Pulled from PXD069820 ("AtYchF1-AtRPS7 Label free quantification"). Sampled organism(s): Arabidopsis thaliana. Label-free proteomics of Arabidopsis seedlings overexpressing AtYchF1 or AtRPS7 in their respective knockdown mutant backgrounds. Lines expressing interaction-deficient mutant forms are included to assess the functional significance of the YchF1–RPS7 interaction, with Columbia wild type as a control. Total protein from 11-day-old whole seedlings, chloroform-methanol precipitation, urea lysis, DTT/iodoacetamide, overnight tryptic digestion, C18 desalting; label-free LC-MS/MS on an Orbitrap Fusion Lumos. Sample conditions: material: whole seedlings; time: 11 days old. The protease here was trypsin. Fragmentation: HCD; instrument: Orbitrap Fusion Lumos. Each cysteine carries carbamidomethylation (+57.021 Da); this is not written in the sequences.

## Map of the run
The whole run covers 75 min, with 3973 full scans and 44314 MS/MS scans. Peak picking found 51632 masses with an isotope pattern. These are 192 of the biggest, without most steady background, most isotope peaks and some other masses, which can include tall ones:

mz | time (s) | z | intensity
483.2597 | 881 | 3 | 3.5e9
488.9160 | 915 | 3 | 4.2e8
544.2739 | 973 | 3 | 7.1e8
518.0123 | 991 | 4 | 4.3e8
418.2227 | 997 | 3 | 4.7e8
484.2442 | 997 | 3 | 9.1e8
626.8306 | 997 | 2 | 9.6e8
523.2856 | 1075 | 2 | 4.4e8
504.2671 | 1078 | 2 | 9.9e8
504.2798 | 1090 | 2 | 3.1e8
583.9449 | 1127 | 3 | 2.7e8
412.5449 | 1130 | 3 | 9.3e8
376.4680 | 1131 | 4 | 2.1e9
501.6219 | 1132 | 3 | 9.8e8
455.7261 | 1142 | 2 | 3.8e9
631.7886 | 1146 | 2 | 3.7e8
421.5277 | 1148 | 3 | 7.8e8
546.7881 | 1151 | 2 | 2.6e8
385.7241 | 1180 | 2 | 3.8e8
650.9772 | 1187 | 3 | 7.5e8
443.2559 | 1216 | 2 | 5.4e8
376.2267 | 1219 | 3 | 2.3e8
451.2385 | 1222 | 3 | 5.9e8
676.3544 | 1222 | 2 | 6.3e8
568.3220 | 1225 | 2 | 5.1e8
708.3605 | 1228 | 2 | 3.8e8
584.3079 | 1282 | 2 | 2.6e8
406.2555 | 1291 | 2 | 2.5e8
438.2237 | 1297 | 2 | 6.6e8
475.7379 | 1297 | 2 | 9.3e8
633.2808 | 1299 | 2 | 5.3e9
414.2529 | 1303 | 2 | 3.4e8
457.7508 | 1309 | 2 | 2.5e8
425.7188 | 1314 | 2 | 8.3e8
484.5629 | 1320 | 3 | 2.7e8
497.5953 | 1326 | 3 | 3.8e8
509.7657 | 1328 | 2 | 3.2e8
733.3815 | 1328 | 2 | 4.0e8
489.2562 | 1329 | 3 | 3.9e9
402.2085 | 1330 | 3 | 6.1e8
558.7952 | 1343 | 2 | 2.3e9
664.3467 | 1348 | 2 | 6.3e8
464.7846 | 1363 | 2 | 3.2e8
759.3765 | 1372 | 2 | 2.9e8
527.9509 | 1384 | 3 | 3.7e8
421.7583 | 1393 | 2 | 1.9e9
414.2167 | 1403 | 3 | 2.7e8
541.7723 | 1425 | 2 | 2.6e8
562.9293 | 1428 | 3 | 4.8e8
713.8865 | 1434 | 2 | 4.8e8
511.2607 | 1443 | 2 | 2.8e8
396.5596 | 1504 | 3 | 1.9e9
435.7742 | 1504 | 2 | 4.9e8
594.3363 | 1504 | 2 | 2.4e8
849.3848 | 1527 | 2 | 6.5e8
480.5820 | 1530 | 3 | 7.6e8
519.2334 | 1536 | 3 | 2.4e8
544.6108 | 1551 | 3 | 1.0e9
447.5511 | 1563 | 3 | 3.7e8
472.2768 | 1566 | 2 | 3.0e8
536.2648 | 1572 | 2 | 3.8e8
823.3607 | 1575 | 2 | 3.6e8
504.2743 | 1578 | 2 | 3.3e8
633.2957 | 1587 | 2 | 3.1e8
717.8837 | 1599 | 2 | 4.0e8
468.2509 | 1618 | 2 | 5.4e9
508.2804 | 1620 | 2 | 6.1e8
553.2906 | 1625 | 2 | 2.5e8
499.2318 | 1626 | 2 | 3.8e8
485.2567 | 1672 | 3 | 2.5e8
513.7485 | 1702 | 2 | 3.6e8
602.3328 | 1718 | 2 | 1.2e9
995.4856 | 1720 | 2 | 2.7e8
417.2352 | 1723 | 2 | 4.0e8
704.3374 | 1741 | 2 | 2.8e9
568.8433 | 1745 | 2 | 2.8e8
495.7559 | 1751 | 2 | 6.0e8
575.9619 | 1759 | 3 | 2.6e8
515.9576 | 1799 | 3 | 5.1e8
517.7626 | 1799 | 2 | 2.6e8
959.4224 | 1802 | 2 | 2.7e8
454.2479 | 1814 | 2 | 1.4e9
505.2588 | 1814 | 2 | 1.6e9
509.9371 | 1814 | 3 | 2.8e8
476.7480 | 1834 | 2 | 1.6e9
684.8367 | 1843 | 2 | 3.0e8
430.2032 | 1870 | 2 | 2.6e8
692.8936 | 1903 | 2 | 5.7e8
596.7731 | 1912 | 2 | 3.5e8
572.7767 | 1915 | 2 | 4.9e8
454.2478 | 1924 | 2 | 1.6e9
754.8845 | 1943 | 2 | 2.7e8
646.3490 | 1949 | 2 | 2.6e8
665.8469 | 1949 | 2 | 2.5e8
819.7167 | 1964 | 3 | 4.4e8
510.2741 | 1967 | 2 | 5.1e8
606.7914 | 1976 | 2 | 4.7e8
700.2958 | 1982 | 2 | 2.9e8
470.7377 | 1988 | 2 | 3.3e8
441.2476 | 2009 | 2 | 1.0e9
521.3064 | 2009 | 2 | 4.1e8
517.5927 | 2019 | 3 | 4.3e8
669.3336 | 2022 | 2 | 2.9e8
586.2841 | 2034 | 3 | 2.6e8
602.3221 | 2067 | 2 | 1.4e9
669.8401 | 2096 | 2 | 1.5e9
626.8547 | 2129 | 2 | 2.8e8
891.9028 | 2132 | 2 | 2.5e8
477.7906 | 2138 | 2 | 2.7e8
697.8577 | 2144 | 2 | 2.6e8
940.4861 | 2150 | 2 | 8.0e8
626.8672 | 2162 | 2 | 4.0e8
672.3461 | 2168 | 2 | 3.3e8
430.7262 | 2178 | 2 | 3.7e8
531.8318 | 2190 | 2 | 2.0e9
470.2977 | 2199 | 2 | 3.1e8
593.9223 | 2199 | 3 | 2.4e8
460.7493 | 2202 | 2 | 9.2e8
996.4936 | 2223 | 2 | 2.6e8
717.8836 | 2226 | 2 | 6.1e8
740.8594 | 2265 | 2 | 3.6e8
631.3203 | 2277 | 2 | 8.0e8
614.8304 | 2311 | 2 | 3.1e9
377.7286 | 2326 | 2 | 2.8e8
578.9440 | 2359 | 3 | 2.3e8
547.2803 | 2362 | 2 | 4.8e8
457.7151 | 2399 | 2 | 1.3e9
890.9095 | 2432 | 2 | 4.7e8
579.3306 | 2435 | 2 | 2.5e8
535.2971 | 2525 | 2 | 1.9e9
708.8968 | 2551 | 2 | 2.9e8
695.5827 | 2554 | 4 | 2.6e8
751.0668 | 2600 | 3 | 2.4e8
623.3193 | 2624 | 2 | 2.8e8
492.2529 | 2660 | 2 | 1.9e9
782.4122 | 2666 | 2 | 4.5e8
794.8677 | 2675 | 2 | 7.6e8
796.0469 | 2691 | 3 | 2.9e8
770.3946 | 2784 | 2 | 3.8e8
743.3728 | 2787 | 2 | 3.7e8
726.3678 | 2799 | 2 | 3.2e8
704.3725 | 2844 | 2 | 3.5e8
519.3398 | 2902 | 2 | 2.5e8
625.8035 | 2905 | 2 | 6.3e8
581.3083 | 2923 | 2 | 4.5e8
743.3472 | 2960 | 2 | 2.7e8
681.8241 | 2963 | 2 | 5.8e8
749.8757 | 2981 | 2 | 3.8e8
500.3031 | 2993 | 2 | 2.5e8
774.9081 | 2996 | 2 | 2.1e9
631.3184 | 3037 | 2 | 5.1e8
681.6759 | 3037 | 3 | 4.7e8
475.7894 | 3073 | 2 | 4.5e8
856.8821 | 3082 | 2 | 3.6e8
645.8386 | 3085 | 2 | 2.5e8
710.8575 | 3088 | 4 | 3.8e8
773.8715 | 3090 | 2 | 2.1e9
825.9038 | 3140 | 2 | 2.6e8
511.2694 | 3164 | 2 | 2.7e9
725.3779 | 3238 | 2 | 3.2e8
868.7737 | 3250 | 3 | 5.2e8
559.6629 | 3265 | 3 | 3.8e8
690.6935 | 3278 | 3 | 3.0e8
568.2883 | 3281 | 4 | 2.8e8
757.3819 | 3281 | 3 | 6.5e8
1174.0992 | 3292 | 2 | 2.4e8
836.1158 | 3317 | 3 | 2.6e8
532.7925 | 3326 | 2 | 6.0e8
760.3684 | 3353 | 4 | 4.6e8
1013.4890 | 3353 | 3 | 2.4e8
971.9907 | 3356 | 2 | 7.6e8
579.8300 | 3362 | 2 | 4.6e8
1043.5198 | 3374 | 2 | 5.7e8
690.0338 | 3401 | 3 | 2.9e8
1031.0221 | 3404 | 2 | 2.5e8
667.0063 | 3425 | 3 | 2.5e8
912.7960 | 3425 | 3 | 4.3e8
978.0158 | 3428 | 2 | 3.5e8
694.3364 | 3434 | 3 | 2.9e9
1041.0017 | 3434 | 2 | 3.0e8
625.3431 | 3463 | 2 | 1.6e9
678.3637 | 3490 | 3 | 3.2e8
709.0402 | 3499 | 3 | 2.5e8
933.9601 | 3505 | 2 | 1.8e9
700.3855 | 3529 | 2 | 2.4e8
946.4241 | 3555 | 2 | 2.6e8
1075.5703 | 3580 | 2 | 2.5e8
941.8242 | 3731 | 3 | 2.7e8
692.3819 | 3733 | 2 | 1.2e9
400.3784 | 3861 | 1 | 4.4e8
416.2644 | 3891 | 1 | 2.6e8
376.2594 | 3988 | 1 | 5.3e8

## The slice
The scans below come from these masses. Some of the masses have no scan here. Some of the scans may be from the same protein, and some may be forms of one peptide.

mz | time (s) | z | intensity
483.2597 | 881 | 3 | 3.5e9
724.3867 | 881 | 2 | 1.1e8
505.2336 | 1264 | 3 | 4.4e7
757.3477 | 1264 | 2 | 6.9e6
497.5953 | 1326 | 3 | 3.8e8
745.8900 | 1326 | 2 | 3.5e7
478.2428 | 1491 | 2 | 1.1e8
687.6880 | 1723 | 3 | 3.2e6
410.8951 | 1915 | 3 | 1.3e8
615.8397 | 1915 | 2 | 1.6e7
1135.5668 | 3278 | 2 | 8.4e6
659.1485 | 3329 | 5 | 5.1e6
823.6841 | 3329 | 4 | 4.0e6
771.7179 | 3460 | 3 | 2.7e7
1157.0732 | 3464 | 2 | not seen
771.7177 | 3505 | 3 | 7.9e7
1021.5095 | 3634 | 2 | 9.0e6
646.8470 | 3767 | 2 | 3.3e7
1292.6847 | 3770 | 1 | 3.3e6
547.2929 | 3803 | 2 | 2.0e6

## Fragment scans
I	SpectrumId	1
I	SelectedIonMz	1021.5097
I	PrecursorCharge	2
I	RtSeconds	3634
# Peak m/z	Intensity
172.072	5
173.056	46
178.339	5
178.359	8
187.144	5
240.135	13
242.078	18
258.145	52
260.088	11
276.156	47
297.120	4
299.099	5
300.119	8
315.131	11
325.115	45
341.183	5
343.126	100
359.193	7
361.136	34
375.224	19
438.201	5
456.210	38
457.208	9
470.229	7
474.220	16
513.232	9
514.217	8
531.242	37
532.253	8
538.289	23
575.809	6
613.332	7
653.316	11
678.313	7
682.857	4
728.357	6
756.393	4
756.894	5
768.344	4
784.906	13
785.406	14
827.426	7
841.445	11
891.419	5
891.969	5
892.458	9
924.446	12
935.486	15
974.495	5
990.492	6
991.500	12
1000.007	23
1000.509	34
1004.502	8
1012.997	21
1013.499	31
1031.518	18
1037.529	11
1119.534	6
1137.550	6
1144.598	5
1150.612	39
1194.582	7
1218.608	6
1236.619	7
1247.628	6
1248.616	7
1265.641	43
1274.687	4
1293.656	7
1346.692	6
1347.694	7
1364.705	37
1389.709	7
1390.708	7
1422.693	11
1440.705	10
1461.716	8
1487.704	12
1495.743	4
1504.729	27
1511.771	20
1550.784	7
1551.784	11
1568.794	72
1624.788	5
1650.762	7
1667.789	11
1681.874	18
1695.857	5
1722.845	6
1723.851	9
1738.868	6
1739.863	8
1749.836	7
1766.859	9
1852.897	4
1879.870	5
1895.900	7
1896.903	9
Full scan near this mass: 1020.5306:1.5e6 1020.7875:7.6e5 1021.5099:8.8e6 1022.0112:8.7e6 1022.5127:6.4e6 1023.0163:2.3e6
Sequence: [Carbamyl]-ESTLGFVDLLRDDYVEK
Conf.: 90%
Runners-up: none close
Peak labels: b3-H2O (343.126) | y13 (1568.794) | y2-H2O (258.145) | y2 (276.156) | b1 (173.056) | y10 (1265.641) | y9 (1150.612) | b4-H2O (456.210) | y11 (1364.705) | b5 (531.242) | b3 (361.136) | precursor-NH3^2 isotope (1013.499) | b13 (1504.729) | y4 (538.289) | precursor-NH3^2 (1012.997) | y12 (1511.771) | y3 (375.224) | y14 (1681.874) | b2-H2O (242.078) | b4 (474.220) | y16^2 (935.486) | y13^2 isotope (785.406) | y13^2 (784.906) | y7 (924.446) | b13-NH3 (1487.704) | y8 (1037.529) | y13-NH3 (1551.784) | b14 (1667.789) | y5 (653.316) | b2 (260.088) | y14^2 (841.445) | b16 isotope (1896.903) | b5-H2O (513.232) | b15 (1766.859) | a15 isotope (1739.863) | b12 isotope (1390.708) | y10-NH3 (1248.616) | y13-H2O (1550.784) | y11-H2O isotope (1347.694) | b15-NH3 (1749.836) | b14-NH3 (1650.762) | b6 (678.313) | b16 (1895.900) | b12 (1389.709) | internal STLG (359.193) | y11-H2O (1346.692) | a15 (1738.868) | y9^2 (575.809) | y10-H2O (1247.628) | y15^2 (891.969) | y12^2 isotope (756.894) | y6 (768.344) | y12^2 (756.393) | y11^2 (682.857) | b11 (1274.687)

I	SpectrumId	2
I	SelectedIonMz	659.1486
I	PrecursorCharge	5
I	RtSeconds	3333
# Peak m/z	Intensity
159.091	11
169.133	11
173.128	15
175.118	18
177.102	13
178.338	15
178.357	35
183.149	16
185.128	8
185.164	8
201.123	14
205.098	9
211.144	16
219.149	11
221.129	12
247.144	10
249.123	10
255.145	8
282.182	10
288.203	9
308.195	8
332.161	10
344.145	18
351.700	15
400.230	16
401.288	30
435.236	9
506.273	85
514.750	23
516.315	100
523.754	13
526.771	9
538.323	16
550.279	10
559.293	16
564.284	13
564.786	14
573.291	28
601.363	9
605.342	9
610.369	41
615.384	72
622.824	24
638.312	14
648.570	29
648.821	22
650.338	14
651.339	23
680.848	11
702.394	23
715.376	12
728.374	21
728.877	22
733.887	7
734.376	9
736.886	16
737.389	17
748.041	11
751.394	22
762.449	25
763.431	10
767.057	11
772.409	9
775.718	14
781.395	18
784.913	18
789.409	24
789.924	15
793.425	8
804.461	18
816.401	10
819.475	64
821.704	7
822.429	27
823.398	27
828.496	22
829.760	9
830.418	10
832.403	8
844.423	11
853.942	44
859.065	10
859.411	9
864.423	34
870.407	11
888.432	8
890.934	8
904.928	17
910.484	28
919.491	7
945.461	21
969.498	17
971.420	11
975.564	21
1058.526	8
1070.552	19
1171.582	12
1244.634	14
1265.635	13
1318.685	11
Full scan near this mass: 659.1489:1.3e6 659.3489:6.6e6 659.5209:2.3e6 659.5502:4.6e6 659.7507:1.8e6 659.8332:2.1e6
Sequence: LSGGDHIHAGTVVGK[Carbamyl]LEGDRESTLGFVDLLR
Conf.: 90%
Runners-up: none close
Peak labels: y4 (516.315) | y5 (615.384) | y7 (819.475) | y15^2 (853.942) | y3 (401.288) | b12^2 (573.291) | y16^2 (910.484) | y6 (762.449) | y14^2 (789.409) | b13^2 (622.824) | b14^2 (651.339) | b11-H2O^2 (514.750) | b15-NH3^2 isotope (728.877) | b15-NH3^2 (728.374) | b10 (945.461) | y1 (175.118) | b16-NH3^2 (784.913) | b15^2 isotope (737.389) | b15^2 (736.886) | a2 (173.128) | b12-H2O^2 isotope (564.786) | b13 (1244.634) | b2 (201.123) | b12-H2O^2 (564.284) | b11^2 (523.754) | b25^2 (1265.635) | b23-H2O^2 (1171.582) | y2 (288.203) | b16^2 (793.425) | b9 (888.432) | y5^2 (308.195)

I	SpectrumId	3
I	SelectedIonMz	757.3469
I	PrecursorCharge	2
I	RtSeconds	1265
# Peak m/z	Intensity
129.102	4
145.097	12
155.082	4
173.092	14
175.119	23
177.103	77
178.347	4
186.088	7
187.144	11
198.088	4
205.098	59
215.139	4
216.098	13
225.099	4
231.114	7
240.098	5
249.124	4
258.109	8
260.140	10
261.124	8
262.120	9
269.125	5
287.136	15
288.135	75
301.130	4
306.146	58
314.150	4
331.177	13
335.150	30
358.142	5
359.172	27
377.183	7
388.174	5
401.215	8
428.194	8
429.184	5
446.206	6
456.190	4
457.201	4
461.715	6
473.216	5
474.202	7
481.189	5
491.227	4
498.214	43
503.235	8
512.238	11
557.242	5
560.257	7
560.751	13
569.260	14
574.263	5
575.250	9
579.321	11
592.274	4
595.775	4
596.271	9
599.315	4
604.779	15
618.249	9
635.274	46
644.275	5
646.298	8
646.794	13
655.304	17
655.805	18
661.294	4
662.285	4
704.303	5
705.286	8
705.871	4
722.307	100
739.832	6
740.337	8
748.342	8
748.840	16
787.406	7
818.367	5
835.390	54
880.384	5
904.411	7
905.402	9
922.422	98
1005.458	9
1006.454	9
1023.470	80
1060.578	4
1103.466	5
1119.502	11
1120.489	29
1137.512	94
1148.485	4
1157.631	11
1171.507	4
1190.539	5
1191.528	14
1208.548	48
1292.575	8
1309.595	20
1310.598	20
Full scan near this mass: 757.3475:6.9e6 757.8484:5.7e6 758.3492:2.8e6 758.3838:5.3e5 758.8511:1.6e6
Sequence: GFTANTSLSHYCR
Conf.: 99%
Runners-up: none close
Peak labels: y5 (722.307) | y7 (922.422) | y9 (1137.512) | y8 (1023.470) | a2 (177.103) | b3-H2O (288.135) | b2 (205.098) | b3 (306.146) | y6 (835.390) | y10 (1208.548) | y4 (635.274) | y3 (498.214) | y2 (335.150) | y9-NH3 (1120.489) | b4-H2O (359.172) | y1 (175.119) | y11 isotope (1310.598) | y11 (1309.595) | y11^2 isotope (655.805) | y11^2 (655.304) | precursor-NH3^2 (748.840) | internal TAN (287.136) | y10^2 (604.779) | y9^2 (569.260) | internal TA (173.092) | y10-NH3 (1191.528) | y11-NH3^2 (646.794) | internal NT (216.098) | y9-NH3^2 (560.751) | internal TA-CO (145.097) | y8^2 (512.238) | y9-H2O (1119.502) | y10-NH3^2 (596.271) | y8-H2O isotope (1006.454) | b6-NH3 (575.250) | y8-H2O (1005.458) | y7-NH3 (905.402) | y4-NH3 (618.249) | y5-NH3 (705.286) | precursor-H2O^2 (748.342) | y11-H2O^2 (646.298) | y8-H2O^2 (503.235) | y11-NH3 (1292.575) | b4 (377.183) | internal FT-H2O (231.114) | y7-H2O (904.411) | y9-H2O^2 (560.257) | internal AN (186.088) | b5-NH3 (474.202) | y7^2 (461.715) | y10-H2O (1190.539) | y3-NH3 (481.189) | internal TAN-H2O (269.125) | b6-H2O (574.263) | b5-H2O (473.216) | y6-NH3 (818.367) | y10-H2O^2 (595.775) | internal FT (249.124) | internal SH (225.099) | b6 (592.274) | internal TA-H2O (155.082) | b7-H2O (661.294) | b7-NH3 (662.285) | internal NT-H2O (198.088) | b5 (491.227) | internal HY (301.130)

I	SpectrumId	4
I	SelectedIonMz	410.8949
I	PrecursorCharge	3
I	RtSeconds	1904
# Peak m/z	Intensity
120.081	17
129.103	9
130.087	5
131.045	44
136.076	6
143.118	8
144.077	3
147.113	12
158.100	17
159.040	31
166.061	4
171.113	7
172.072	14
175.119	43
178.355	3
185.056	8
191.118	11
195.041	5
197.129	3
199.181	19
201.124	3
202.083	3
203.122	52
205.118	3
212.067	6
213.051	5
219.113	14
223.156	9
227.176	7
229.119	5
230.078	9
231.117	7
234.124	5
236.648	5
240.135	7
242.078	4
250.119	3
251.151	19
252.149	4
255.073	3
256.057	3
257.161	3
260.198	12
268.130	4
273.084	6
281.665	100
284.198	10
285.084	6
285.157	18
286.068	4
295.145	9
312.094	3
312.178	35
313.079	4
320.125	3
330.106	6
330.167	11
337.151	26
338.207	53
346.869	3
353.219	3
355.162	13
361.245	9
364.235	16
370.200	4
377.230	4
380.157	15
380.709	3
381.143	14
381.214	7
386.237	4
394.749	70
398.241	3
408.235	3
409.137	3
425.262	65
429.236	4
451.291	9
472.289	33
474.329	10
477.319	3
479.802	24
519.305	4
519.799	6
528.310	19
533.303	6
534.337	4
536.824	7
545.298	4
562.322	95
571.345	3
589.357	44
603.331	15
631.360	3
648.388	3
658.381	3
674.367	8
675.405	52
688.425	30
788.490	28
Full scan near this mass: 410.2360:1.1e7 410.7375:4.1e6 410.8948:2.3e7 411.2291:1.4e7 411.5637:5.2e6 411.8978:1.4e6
Sequence: [Carbamyl]-DNGLLLHIHR
Conf.: 85%
Runners-up: none close
Peak labels: y4^2 (281.665) | y4 (562.322) | y6^2 (394.749) | y3 (425.262) | y5^2 (338.207) | y5 (675.405) | a1 (131.045) | y1 (175.119) | y2 (312.178) | b1 (159.040) | y6 (788.490) | y8^2 (479.802) | y9-NH3^2 (528.310) | internal LL-CO (199.181) | internal LH (251.151) | internal NGL (285.157) | internal LLH (364.235) | internal NG (172.072) | internal GLL (284.198) | y7^2 (451.291) | internal LH-CO (223.156) | internal GL-CO (143.118) | internal GL (171.113) | internal LL (227.176) | y9^2 (536.824) | b3 (330.106) | b2 (273.084) | y4-NH3 (545.298) | b3-NH3 (313.079) | y6-NH3^2 (386.237) | internal NGLL (398.241) | b2-H2O (255.073) | internal LLLH (477.319) | b2-NH3 (256.057) | internal NG-CO (144.077) | y3-NH3 (408.235) | b3-H2O (312.094) | y5-NH3 (658.381)

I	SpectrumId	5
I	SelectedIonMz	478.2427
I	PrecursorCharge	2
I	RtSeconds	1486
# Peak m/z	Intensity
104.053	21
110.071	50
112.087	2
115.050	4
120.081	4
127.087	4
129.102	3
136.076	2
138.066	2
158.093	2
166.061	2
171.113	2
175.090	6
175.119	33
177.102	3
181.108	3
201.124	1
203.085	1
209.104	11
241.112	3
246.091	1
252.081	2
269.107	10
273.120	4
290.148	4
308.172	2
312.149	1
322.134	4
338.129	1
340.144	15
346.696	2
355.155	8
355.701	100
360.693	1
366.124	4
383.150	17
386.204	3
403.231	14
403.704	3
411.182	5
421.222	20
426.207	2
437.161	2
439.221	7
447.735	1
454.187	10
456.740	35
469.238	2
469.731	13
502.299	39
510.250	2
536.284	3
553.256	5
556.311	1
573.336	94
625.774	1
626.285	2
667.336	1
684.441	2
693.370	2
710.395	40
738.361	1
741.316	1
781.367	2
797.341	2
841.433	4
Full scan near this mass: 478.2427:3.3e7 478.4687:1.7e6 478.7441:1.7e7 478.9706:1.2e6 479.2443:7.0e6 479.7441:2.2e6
Sequence: [Carbamyl]-AMHAVIDR
Conf.: 90%
Runners-up: none close
Peak labels: y6^2 (355.701) | y5 (573.336) | imm(H) (110.071) | y6 (710.395) | y4 (502.299) | y1 (175.119) | imm(M) (104.053) | y7^2 (421.222) | b3 (383.150) | internal MHA (340.144) | y3 (403.231) | precursor-NH3^2 (469.731) | internal HA (209.104) | b4 (454.187) | internal MH (269.107) | a3 (355.155) | b5 (553.256) | y2-NH3 (273.120) | y2 (290.148) | y7 (841.433) | b1 (115.050) | internal MH-CO (241.112) | internal HA-CO (181.108) | y3-NH3 (386.204) | precursor-H2O^2 (469.238) | internal HAV (308.172) | y1-NH3 (158.093) | b7 (781.367) | y6-H2O^2 (346.696) | imm(R-NH3) (112.087) | internal AV (171.113) | y6-NH3 (693.370) | b2 (246.091) | y5-NH3 (556.311)

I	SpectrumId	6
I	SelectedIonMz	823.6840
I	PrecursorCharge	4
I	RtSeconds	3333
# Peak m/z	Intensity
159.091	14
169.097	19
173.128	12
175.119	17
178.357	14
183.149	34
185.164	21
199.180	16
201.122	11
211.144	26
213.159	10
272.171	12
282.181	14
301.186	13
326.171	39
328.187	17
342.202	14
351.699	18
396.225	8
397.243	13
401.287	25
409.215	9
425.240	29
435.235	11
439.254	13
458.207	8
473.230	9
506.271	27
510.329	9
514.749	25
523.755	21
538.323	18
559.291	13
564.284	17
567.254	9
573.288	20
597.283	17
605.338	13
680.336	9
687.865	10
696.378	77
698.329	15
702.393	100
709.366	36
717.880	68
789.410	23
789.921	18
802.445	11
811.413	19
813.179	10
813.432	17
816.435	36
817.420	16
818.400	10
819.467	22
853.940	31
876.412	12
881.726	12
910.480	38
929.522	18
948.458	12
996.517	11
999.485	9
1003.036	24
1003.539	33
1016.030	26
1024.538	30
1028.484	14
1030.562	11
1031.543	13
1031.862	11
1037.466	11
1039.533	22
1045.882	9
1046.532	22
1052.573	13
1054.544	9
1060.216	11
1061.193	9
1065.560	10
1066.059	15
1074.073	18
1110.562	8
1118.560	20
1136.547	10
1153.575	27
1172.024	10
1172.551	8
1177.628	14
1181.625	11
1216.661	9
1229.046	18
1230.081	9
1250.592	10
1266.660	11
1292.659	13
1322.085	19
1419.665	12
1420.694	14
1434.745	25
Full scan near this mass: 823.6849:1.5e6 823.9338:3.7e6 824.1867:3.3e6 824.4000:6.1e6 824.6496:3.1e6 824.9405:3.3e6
Sequence: LSGGDHIHAGTVVGK[Carbamyl]LEGDRESTLGFVDLLR
Conf.: 35%
Runners-up: none close
Peak labels: y16^2 (910.480) | y15^2 (853.940) | y18^2 (1024.538) | y18-NH3^2 (1016.030) | b11-H2O^2 (514.749) | y3 (401.287) | y14^2 (789.410) | y7 (819.467) | b11^2 (523.755) | b12^2 (573.288) | y19^2 (1074.073) | internal VDL (328.187) | b12-H2O^2 (564.284) | y1 (175.119) | y19-NH3^2 isotope (1066.059) | internal DLL (342.202) | b11-H2O (1028.484) | a2 (173.128) | y30^3 (1060.216) | y7-NH3 (802.445) | b2 (201.122) | y19-NH3^2 (1065.560) | b6 (567.254) | b7 (680.336) | b10^2 (473.230)

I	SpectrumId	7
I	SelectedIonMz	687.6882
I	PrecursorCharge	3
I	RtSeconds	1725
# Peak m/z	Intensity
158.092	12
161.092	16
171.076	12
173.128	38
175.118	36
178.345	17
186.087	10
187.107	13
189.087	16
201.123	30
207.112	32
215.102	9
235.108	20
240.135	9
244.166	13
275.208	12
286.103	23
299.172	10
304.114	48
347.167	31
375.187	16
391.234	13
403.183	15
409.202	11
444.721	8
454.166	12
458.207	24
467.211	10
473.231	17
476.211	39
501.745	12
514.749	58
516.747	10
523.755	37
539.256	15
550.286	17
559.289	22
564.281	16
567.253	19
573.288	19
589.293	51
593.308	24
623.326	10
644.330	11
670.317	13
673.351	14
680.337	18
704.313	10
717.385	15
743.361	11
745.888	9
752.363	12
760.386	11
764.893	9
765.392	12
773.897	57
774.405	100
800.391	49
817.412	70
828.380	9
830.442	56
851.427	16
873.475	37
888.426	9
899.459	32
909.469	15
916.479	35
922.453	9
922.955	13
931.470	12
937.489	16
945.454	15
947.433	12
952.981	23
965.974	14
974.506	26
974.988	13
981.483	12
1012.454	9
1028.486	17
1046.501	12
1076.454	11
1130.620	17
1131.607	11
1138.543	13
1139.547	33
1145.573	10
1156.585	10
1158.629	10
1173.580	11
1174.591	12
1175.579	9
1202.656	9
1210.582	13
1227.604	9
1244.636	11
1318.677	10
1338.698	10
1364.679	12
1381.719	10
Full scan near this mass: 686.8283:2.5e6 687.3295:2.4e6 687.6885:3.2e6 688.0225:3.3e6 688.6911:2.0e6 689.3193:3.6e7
Relative to scan 2, the neutral mass is about 1230.66 Da lighter. Recurring here: that scan's b2, b9, b10, b11^2, b12^2, b13 and y1.
Sequence: LSGGDHIHAGTVVGK[Carbamyl]LEGDR
Conf.: 90%
Runners-up: none close
Peak labels: y7 (817.412) | b11-H2O^2 (514.749) | y5 (589.293) | y7-NH3 (800.391) | y4 (476.211) | a2 (173.128) | b11^2 (523.755) | y1 (175.118) | y8 (916.479) | y8-NH3 (899.459) | y3 (347.167) | b2 (201.123) | b6 (567.253) | b12^2 (573.288) | b7 (680.337) | b10^2 (473.231) | b11-H2O (1028.486) | y10-NH3^2 (550.286) | b12-H2O^2 (564.281) | b10 (945.454) | a6 (539.256) | y19-NH3^2 (965.974) | y18-NH3^2 isotope (922.955) | b11 (1046.501) | y1-NH3 (158.092) | y13-NH3 (1364.679) | y6-NH3 (743.361) | b13 (1244.636) | b8^2 (409.202) | y6 (760.386) | y11-NH3 (1156.585) | y13 (1381.719) | b12 (1145.573) | y18-NH3^2 (922.453) | b3-H2O (240.135) | b9 (888.426) | b9^2 (444.721)

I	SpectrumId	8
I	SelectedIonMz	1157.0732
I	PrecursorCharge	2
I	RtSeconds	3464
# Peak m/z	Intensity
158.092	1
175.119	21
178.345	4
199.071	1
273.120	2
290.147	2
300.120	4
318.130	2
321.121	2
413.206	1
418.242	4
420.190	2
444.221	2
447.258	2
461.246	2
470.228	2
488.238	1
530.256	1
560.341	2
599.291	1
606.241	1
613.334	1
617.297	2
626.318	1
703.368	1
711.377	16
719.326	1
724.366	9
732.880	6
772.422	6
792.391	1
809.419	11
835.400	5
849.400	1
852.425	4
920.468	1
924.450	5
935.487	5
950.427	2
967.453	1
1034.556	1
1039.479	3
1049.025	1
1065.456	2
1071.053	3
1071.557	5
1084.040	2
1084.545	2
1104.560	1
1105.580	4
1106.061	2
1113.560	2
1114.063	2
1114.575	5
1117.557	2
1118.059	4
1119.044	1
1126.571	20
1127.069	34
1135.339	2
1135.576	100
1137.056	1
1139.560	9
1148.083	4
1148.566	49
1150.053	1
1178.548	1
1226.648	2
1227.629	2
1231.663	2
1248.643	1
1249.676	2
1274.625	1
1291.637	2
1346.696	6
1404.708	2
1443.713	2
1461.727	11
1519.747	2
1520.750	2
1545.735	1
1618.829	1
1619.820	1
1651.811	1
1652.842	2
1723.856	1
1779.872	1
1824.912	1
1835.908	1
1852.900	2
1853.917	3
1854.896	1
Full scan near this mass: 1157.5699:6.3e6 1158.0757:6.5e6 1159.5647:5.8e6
Sequence: ESTLGFVDLLRDDYVEK[Carbamyl]DR
Conf.: 85%
Runners-up: none close
Peak labels: precursor-NH3^2 (1148.566) | y1 (175.119) | b13 (1461.727) | y11-NH3^2 (724.366) | y11^2 (732.880) | b12 (1346.696) | y6-NH3 (835.400) | y6 (852.425) | b3-H2O (300.120) | b16 isotope (1853.917) | b16 (1852.900) | y18-NH3^2 isotope (1084.545) | b5-H2O (470.228) | y3-NH3 (444.221) | b3 (318.130) | b13-H2O (1443.713) | y7-NH3 (950.427) | y2-NH3 (273.120) | y8-NH3 (1065.456) | y2 (290.147) | b11 (1231.663) | y3 (461.246) | y18-NH3^2 (1084.040) | b6-H2O (617.297) | b15 (1723.856) | y7 (967.453) | b8 (849.400) | y1-NH3 (158.092) | b5 (488.238) | b4-H2O (413.206) | a16 (1824.912) | b2-H2O (199.071)

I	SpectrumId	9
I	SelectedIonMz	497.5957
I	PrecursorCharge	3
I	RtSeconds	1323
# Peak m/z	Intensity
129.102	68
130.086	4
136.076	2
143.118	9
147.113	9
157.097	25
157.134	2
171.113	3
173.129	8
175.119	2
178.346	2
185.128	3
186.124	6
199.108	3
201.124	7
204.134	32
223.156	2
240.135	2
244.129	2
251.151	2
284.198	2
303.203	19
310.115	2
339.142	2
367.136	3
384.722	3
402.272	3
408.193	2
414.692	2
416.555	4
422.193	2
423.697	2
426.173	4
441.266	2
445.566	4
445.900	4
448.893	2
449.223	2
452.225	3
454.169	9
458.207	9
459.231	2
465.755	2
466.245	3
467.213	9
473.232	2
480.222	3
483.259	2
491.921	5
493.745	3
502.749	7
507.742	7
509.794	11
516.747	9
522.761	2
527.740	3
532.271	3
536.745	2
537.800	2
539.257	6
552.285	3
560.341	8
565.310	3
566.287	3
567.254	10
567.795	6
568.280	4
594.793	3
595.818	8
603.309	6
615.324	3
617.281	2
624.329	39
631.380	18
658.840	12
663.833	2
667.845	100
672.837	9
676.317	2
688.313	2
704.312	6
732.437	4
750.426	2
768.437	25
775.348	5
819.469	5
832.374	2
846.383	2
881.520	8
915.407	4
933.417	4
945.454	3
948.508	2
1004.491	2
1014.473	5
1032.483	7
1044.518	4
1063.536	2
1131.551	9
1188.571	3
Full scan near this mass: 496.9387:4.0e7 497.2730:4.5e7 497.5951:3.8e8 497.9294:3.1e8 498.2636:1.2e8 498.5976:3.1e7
Sequence: [Carbamyl]-LSGGDHIHAGTVVGK
Conf.: 85%
Runners-up: none close
Peak labels: y14^2 (667.845) | a1 (129.102) | y13^2 (624.329) | y2 (204.134) | b1 (157.097) | y8 (768.437) | y3 (303.203) | y7 (631.380) | y14-H2O^2 (658.840) | y10^2 (509.794) | y1 (147.113) | b14^2 (672.837) | y6 (560.341) | y12^2 (595.818) | y9 (881.520) | internal TV-CO (173.129) | internal TV (201.124) | y2-H2O (186.124) | precursor-NH3^3 (491.921) | y1-NH3 (130.086) | y13^3 (416.555) | y14^3 isotope (445.900) | y14^3 (445.566) | internal GGDH (367.136) | y8^2 (384.722) | y4 (402.272) | y13-H2O^2 (615.324) | b12^2 (594.793) | b12 (1188.571) | b2 (244.129) | internal HI (251.151) | y8-H2O (750.426) | internal GDH (310.115) | b14-H2O^2 (663.833) | y9^2 (441.266) | internal HI-CO (223.156)

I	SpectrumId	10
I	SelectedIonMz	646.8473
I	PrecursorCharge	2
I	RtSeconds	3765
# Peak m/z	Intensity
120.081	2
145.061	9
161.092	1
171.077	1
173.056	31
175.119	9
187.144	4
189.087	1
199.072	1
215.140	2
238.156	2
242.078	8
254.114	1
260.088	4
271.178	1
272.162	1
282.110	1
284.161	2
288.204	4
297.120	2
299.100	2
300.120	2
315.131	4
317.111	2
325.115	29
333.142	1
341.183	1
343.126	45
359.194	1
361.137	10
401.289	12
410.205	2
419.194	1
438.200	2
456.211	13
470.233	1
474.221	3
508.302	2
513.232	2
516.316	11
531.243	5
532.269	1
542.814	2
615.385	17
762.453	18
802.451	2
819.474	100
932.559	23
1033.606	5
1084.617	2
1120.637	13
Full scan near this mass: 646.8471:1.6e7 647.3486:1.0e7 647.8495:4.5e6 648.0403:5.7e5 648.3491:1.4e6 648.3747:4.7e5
Relative to scan 1, the neutral mass is about 749.32 Da lighter. Shared peaks include scan 1's b1, b2, b3, b4 and b5. Shifted by that mass: scan 1's y7 to 175.119 (y1 here), y8 to 288.204 (y2 here), y9 to 401.289 (y3 here), y10 to 516.316 (y4 here), y11 to 615.385 (y5 here).
Sequence: [Carbamyl]-ESTLGFVDLLR
Conf.: 90%
Runners-up: none close
Peak labels: y7 (819.474) | b3-H2O (343.126) | b1 (173.056) | y8 (932.559) | y6 (762.453) | y5 (615.385) | y10 (1120.637) | b4-H2O (456.211) | y3 (401.289) | y4 (516.316) | b3 (361.137) | a1 (145.061) | y1 (175.119) | b2-H2O (242.078) | y9 (1033.606) | b5 (531.243) | b2 (260.088) | internal TL-CO (187.144) | y2 (288.204) | b4 (474.221) | y9-H2O^2 (508.302) | b5-H2O (513.232) | internal TL (215.140) | imm(F) (120.081) | y7-NH3 (802.451) | internal ST-H2O (171.077) | internal ST (189.087) | internal STLG (359.194) | y2-NH3 (271.178) | a3 (333.142) | internal ST-CO (161.092) | internal TLG (272.162) | internal GFVD (419.194)

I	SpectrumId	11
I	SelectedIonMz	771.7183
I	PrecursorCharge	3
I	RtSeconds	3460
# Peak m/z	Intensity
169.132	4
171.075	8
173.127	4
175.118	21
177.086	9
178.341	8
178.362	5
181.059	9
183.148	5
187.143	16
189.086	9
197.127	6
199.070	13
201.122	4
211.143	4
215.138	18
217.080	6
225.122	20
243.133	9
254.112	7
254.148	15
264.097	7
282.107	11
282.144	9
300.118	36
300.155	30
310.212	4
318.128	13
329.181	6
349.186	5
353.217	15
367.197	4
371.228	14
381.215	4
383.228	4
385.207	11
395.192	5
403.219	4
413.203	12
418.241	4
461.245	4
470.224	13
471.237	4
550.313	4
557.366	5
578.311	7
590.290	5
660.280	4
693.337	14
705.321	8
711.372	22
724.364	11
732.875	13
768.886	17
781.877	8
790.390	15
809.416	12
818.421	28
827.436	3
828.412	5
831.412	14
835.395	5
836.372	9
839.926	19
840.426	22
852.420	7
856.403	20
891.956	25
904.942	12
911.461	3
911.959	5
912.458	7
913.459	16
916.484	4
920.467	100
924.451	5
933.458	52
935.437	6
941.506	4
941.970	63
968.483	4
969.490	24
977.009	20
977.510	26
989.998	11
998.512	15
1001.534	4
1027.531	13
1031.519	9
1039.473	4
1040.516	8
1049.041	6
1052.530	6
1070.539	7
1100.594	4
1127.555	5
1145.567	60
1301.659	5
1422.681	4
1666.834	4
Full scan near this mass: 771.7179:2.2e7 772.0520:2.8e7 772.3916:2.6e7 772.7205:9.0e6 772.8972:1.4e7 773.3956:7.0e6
The same neutral mass as scan 8, at another charge and at about the same time. The peaks in common include scan 8's b3, y1, y3, y6 and y11^2.
Sequence: ESTLGFVDLLRDDYVEK[Carbamyl]DR
Conf.: 50%
Runners-up: none close
Peak labels: y15^2 (941.970) | y15-NH3^2 (933.458) | b3-H2O (300.118) | y13^2 isotope (840.426) | y1 (175.118) | y13^2 (839.926) | y14^2 (913.459) | y16^2 (998.512) | y12^2 (790.390) | y13-NH3^2 (831.412) | y11^2 (732.875) | b2-H2O (199.070) | b5-H2O (470.224) | b3 (318.128) | y14-NH3^2 (904.942) | b4-H2O (413.203) | y16-NH3^2 (989.998) | y11-NH3^2 (724.364) | a2 (189.086) | y17-NH3^2 (1040.516) | y12-NH3^2 (781.877) | y6 (852.420) | y17^2 (1049.041) | b2 (217.080) | y4 (590.290) | y6-NH3 (835.395) | y3 (461.245)

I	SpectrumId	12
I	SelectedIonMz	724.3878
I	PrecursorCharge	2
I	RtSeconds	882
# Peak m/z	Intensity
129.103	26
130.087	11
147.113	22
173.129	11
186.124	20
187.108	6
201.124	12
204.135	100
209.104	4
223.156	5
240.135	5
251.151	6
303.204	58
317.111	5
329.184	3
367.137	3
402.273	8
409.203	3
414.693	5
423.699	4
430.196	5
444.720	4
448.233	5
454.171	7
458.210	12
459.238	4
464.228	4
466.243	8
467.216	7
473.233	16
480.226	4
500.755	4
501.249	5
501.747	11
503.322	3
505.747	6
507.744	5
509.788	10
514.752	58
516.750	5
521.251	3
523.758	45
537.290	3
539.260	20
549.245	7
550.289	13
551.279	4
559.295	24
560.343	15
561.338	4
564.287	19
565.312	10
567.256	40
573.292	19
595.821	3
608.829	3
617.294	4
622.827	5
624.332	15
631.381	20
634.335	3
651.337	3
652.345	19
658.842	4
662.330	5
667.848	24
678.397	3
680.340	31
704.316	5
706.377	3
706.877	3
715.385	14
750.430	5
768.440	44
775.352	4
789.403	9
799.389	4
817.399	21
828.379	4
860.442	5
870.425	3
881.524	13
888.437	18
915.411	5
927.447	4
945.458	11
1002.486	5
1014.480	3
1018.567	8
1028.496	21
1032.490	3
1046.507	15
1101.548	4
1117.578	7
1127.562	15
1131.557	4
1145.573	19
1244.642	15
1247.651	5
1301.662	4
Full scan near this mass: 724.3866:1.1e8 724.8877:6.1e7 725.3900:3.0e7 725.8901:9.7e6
Relative to scan 9, the neutral mass is about 43.00 Da lighter. The peaks in common include that scan's y4, y6, y7, y8, y9, y12^2, y13^2 and y14^2. Moved by the same mass, divided by the ion's charge: that scan's b2 to 201.124, b12 to 1145.573, b12^2 to 573.292, b14^2 to 651.337.
Sequence: LSGGDHIHAGTVVGK
Conf.: 99%
Runners-up: none close
Peak labels: y2 (204.135) | y3 (303.204) | b11-H2O^2 (514.752) | b11^2 (523.758) | y8 (768.440) | b6 (567.256) | b7 (680.340) | y1-H2O (129.103) | y14^2 (667.848) | y1 (147.113) | b8 (817.399) | b11-H2O (1028.496) | a6 (539.260) | y2-H2O (186.124) | y7 (631.381) | a7 (652.345) | b12-H2O^2 (564.287) | b12^2 (573.292) | b12 (1145.573) | b9 (888.437) | b10^2 (473.233) | b12-H2O (1127.562) | b11 (1046.507) | b13 (1244.642) | y13^2 (624.332) | y6 (560.343) | precursor-H2O^2 (715.385) | y9 (881.524) | b2 (201.124) | y1-NH3 (130.087) | b10 (945.458) | a2 (173.129) | a8 (789.403) | y4 (402.273) | a12 (1117.578) | b6-H2O (549.245) | internal HI (251.151) | y2-NH3 (187.108) | b3-H2O (240.135) | b13^2 (622.827) | b7-H2O (662.330) | a9 (860.442) | b5 (430.196) | y8-H2O (750.430) | internal SGGD (317.111) | y13 (1247.651) | internal HI-CO (223.156) | b9^2 (444.720) | y14-H2O^2 (658.842) | b14 (1301.662) | b8-H2O (799.389) | b10-H2O (927.447) | b10-H2O^2 (464.228) | internal HA (209.104) | b8^2 (409.203) | internal GGDH (367.137) | b14^2 (651.337) | y12^2 (595.821) | y5 (503.322) | internal AGTV (329.184) | b9-H2O (870.425)

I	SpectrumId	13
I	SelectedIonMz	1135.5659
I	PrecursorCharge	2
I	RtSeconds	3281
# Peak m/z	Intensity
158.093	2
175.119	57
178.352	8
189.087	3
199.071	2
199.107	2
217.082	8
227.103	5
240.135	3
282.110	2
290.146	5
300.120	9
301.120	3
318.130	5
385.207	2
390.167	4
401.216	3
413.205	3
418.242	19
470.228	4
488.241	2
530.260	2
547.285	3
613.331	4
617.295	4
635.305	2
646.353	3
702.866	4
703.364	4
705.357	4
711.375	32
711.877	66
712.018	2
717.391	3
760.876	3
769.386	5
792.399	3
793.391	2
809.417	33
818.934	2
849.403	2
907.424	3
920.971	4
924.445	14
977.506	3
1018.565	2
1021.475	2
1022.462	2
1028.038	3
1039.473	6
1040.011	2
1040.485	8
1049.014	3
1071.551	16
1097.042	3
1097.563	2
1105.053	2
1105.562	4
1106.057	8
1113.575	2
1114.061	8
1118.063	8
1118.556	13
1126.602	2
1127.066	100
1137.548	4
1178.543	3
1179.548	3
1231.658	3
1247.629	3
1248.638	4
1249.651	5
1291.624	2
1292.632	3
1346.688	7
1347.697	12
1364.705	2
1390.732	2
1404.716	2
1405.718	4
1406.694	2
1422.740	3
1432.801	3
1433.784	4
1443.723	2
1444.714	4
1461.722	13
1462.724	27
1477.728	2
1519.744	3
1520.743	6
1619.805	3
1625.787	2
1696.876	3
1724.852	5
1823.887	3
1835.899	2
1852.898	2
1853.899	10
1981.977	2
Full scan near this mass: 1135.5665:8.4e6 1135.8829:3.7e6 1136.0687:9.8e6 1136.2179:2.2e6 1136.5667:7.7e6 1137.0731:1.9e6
Against scan 8, this peptide measures about 43.01 Da lighter. Shared peaks include scan 8's b3, b5, b8, b12, b13, b16, y1 and y2. Moved by the same mass, divided by the ion's charge: that scan's y3 to 418.242, y6 to 809.417, y7 to 924.445, y11^2 to 711.375.
Sequence: ESTLGFVDLLRDDYVEKDR
Conf.: 99%
Runners-up: none close
Peak labels: precursor-NH3^2 (1127.066) | y1 (175.119) | y6 (809.417) | y11^2 (711.375) | y3 (418.242) | y7 (924.445) | b13 (1461.722) | b3-H2O (300.120) | b2 (217.082) | b12 (1346.688) | y8 (1039.473) | b3 (318.130) | y2 (290.146) | b5-H2O (470.228) | y11-NH3^2 isotope (703.364) | y11-NH3^2 (702.866) | b6-H2O (617.295) | y5 (646.353) | y4 (547.285) | a2 (189.087) | y10-NH3 isotope (1292.632) | y9-NH3 isotope (1179.548) | y3-NH3 (401.216) | y7-NH3 (907.424) | b4-H2O (413.205) | y12-NH3 (1519.744) | y9-NH3 (1178.543) | b18-NH3^2 (1040.011) | b2-H2O (199.071) | b5 (488.241) | y11-NH3 (1404.716) | y4-NH3 (530.260) | b8 (849.403) | y1-NH3 (158.093) | y10-NH3 (1291.624) | b16 (1852.898) | b13-H2O (1443.723) | b6 (635.305)

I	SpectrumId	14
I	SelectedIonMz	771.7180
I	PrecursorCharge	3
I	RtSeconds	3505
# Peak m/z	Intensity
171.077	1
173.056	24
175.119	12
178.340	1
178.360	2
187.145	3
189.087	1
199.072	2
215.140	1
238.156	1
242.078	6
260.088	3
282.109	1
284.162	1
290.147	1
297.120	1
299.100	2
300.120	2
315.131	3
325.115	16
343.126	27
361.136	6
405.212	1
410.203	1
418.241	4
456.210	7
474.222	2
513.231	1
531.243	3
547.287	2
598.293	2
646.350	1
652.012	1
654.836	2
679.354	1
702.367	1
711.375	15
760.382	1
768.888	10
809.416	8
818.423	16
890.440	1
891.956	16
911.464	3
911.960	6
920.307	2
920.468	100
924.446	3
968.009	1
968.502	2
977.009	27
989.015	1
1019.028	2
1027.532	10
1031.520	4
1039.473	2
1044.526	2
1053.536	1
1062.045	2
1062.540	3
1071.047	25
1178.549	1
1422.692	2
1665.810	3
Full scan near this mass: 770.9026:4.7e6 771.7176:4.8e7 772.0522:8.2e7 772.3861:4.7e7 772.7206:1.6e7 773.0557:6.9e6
Compared with scan 13, this peptide measures about 43.01 Da heavier. The peaks in common include scan 13's y2, y3, y4, y5, y6, y7, y8 and y11^2. Shifted by that mass: that scan's b3 to 361.136, b5 to 531.243.
Sequence: [Carbamyl]-ESTLGFVDLLRDDYVEKDR
Conf.: 90%
Runners-up: none close
Peak labels: y15^2 (920.468) | y16^2 (977.009) | b3-H2O (343.126) | y18^2 (1071.047) | b1 (173.056) | y13^2 (818.423) | y14^2 (891.956) | y11^2 (711.375) | y1 (175.119) | y17^2 (1027.532) | y12^2 (768.888) | y6 (809.416) | b4-H2O (456.210) | y15-NH3^2 (911.960) | b3 (361.136) | b2-H2O (242.078) | y3 (418.241) | b2 (260.088) | y18-NH3^2 (1062.540) | internal TL-CO (187.145) | b5 (531.243) | y7 (924.446) | y15-H2O^2 (911.464) | y8 (1039.473) | y10^2 (654.836) | y9^2 (598.293) | y16-NH3^2 (968.502) | y4 (547.287) | y18-H2O^2 (1062.045) | y17-NH3^2 (1019.028) | b4 (474.222) | y5 (646.350) | internal TL (215.140) | internal ST (189.087) | y11-H2O^2 (702.367) | y12-NH3^2 (760.382) | y16-H2O^2 (968.009) | y9-NH3 (1178.549) | y2 (290.147) | b5-H2O (513.231) | y6^2 (405.212) | internal ST-H2O (171.077)

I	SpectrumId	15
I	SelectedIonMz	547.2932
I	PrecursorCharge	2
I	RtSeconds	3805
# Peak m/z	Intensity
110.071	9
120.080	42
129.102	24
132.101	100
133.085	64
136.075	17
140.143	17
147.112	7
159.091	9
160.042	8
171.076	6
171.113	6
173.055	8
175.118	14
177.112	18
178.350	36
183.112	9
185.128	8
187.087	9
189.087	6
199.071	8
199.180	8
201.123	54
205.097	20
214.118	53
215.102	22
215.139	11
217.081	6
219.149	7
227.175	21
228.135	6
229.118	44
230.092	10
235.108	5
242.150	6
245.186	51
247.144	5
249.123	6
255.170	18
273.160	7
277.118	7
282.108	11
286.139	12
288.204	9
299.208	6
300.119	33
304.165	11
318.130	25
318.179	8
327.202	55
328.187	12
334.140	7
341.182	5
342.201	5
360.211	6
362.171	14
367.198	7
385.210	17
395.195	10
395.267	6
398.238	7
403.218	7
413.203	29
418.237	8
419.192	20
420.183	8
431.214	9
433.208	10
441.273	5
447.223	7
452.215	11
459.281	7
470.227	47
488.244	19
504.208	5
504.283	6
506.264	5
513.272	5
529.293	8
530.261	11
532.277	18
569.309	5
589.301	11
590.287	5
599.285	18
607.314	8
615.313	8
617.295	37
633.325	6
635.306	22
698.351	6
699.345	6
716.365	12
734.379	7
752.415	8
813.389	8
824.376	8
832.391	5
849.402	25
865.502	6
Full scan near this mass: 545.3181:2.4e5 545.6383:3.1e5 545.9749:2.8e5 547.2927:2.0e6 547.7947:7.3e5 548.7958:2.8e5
Compared with scan 13, the neutral mass is about 1176.55 Da lighter. The peaks in common include scan 13's b2, b3, b5, b6 and b8.
Sequence: ESTLGFVDLL
Conf.: 99%
Runners-up: none close
Peak labels: y1 (132.101) | y2 (245.186) | b5-H2O (470.227) | imm(F) (120.080) | b6-H2O (617.295) | b3-H2O (300.119) | b4-H2O (413.203) | b8 (849.402) | b3 (318.130) | b6 (635.306) | y2-H2O (227.175) | internal GFVD (419.192) | b5 (488.244) | internal FVD (362.171) | internal VDL (328.187) | b7-H2O (716.365) | internal GFV (304.165) | b4 (431.214) | b2-H2O (199.071) | internal LGF (318.179) | a4 (403.218) | b7 (734.379) | y4 (459.281) | a2 (189.087) | b2 (217.081) | y3 (360.211) | y4-H2O (441.273) | y3-H2O (342.201)

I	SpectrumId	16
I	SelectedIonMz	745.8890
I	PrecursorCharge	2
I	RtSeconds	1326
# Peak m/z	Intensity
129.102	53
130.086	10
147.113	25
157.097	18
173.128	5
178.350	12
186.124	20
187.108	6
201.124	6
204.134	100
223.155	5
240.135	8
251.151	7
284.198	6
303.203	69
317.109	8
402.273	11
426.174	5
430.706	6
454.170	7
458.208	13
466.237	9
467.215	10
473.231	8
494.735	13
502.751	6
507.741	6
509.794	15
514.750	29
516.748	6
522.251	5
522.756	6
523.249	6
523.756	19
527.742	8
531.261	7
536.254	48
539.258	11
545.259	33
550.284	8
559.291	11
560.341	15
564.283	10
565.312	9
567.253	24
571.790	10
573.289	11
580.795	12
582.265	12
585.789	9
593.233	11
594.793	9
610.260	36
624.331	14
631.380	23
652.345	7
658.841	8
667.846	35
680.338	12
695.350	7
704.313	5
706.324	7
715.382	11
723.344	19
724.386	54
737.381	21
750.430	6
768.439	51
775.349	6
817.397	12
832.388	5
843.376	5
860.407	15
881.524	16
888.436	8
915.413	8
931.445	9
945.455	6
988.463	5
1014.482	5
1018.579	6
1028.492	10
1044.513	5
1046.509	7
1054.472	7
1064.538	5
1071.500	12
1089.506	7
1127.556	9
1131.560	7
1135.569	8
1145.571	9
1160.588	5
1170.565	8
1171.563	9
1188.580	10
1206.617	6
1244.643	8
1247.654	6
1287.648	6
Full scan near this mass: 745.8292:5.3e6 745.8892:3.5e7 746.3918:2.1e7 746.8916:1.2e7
The same neutral mass as scan 9, in a different charge state and at about the same time. Recurring here: that scan's y4, y6, y7, y8, y9, y10^2, y13^2 and y14^2.
Sequence: [Carbamyl]-LSGGDHIHAGTVVGK
Conf.: 90%
Runners-up: none close
Peak labels: y2 (204.134) | y3 (303.203) | a1 (129.102) | y8 (768.439) | b11-H2O^2 (536.254) | b6 (610.260) | y14^2 (667.846) | b11^2 (545.259) | y1 (147.113) | y7 (631.380) | precursor-NH3^2 (737.381) | y2-H2O (186.124) | b7 (723.344) | b1 (157.097) | y9 (881.524) | y6 (560.341) | y10^2 (509.794) | b8 (860.407) | y13^2 (624.331) | b10^2 (494.735) | b11-H2O (1071.500) | a6 (582.265) | y4 (402.273) | y1-NH3 (130.086) | b12 (1188.580) | b12-H2O isotope (1171.563) | b9 (931.445) | b12^2 (594.793) | b12-H2O^2 (585.789) | internal SGGD (317.109) | b12-H2O (1170.565) | y14-H2O^2 (658.841) | internal HI (251.151) | a7 (695.350) | b11 (1089.506) | internal TV (201.124) | b8^2 (430.706) | y13 (1247.654) | y10 (1018.579) | y8-H2O (750.430) | y2-NH3 (187.108) | b13 (1287.648) | a12 (1160.588) | internal HI-CO (223.155) | b10 (988.463) | internal TV-CO (173.128)

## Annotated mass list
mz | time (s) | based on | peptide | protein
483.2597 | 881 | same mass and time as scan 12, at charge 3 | LSGGDHIHAGTVVGK | rbcL
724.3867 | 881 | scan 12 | LSGGDHIHAGTVVGK | rbcL
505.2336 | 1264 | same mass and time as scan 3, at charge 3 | GFTANTSLSHYCR | rbcL
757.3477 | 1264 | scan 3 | GFTANTSLSHYCR | rbcL
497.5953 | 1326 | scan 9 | [Carbamyl]-LSGGDHIHAGTVVGK | rbcL
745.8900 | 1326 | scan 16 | [Carbamyl]-LSGGDHIHAGTVVGK | rbcL
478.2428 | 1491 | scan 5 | [Carbamyl]-AMHAVIDR | rbcL
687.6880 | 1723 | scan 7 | LSGGDHIHAGTVVGK[Carbamyl]LEGDR | rbcL
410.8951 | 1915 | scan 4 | [Carbamyl]-DNGLLLHIHR | rbcL
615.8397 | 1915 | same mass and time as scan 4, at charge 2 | [Carbamyl]-DNGLLLHIHR | rbcL
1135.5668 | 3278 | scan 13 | ESTLGFVDLLRDDYVEKDR | rbcL
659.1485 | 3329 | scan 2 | LSGGDHIHAGTVVGK[Carbamyl]LEGDRESTLGFVDLLR | rbcL
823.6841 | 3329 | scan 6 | LSGGDHIHAGTVVGK[Carbamyl]LEGDRESTLGFVDLLR (only a guess) | rbcL, if the peptide is right
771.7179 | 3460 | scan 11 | ESTLGFVDLLRDDYVEK[Carbamyl]DR (uncertain) | rbcL, if the peptide is right
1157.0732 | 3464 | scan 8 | ESTLGFVDLLRDDYVEK[Carbamyl]DR | rbcL
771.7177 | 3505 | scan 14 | [Carbamyl]-ESTLGFVDLLRDDYVEKDR | rbcL
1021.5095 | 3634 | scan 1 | [Carbamyl]-ESTLGFVDLLRDDYVEK | rbcL
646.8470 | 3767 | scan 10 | [Carbamyl]-ESTLGFVDLLR | rbcL
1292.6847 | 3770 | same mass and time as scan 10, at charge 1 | [Carbamyl]-ESTLGFVDLLR | rbcL
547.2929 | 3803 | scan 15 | ESTLGFVDLL | rbcL

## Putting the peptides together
- Scans 1, 2, 3, 4, 5, 7, 8, 9, 10, 12, 13, 14, 15 and 16: 10 peptides of Ribulose bisphosphate carboxylase large chain (rbcL, O03042). These scans cover residues 273-303 and 320-358 of its 479 residues. Scans 6 and 11 may belong here too.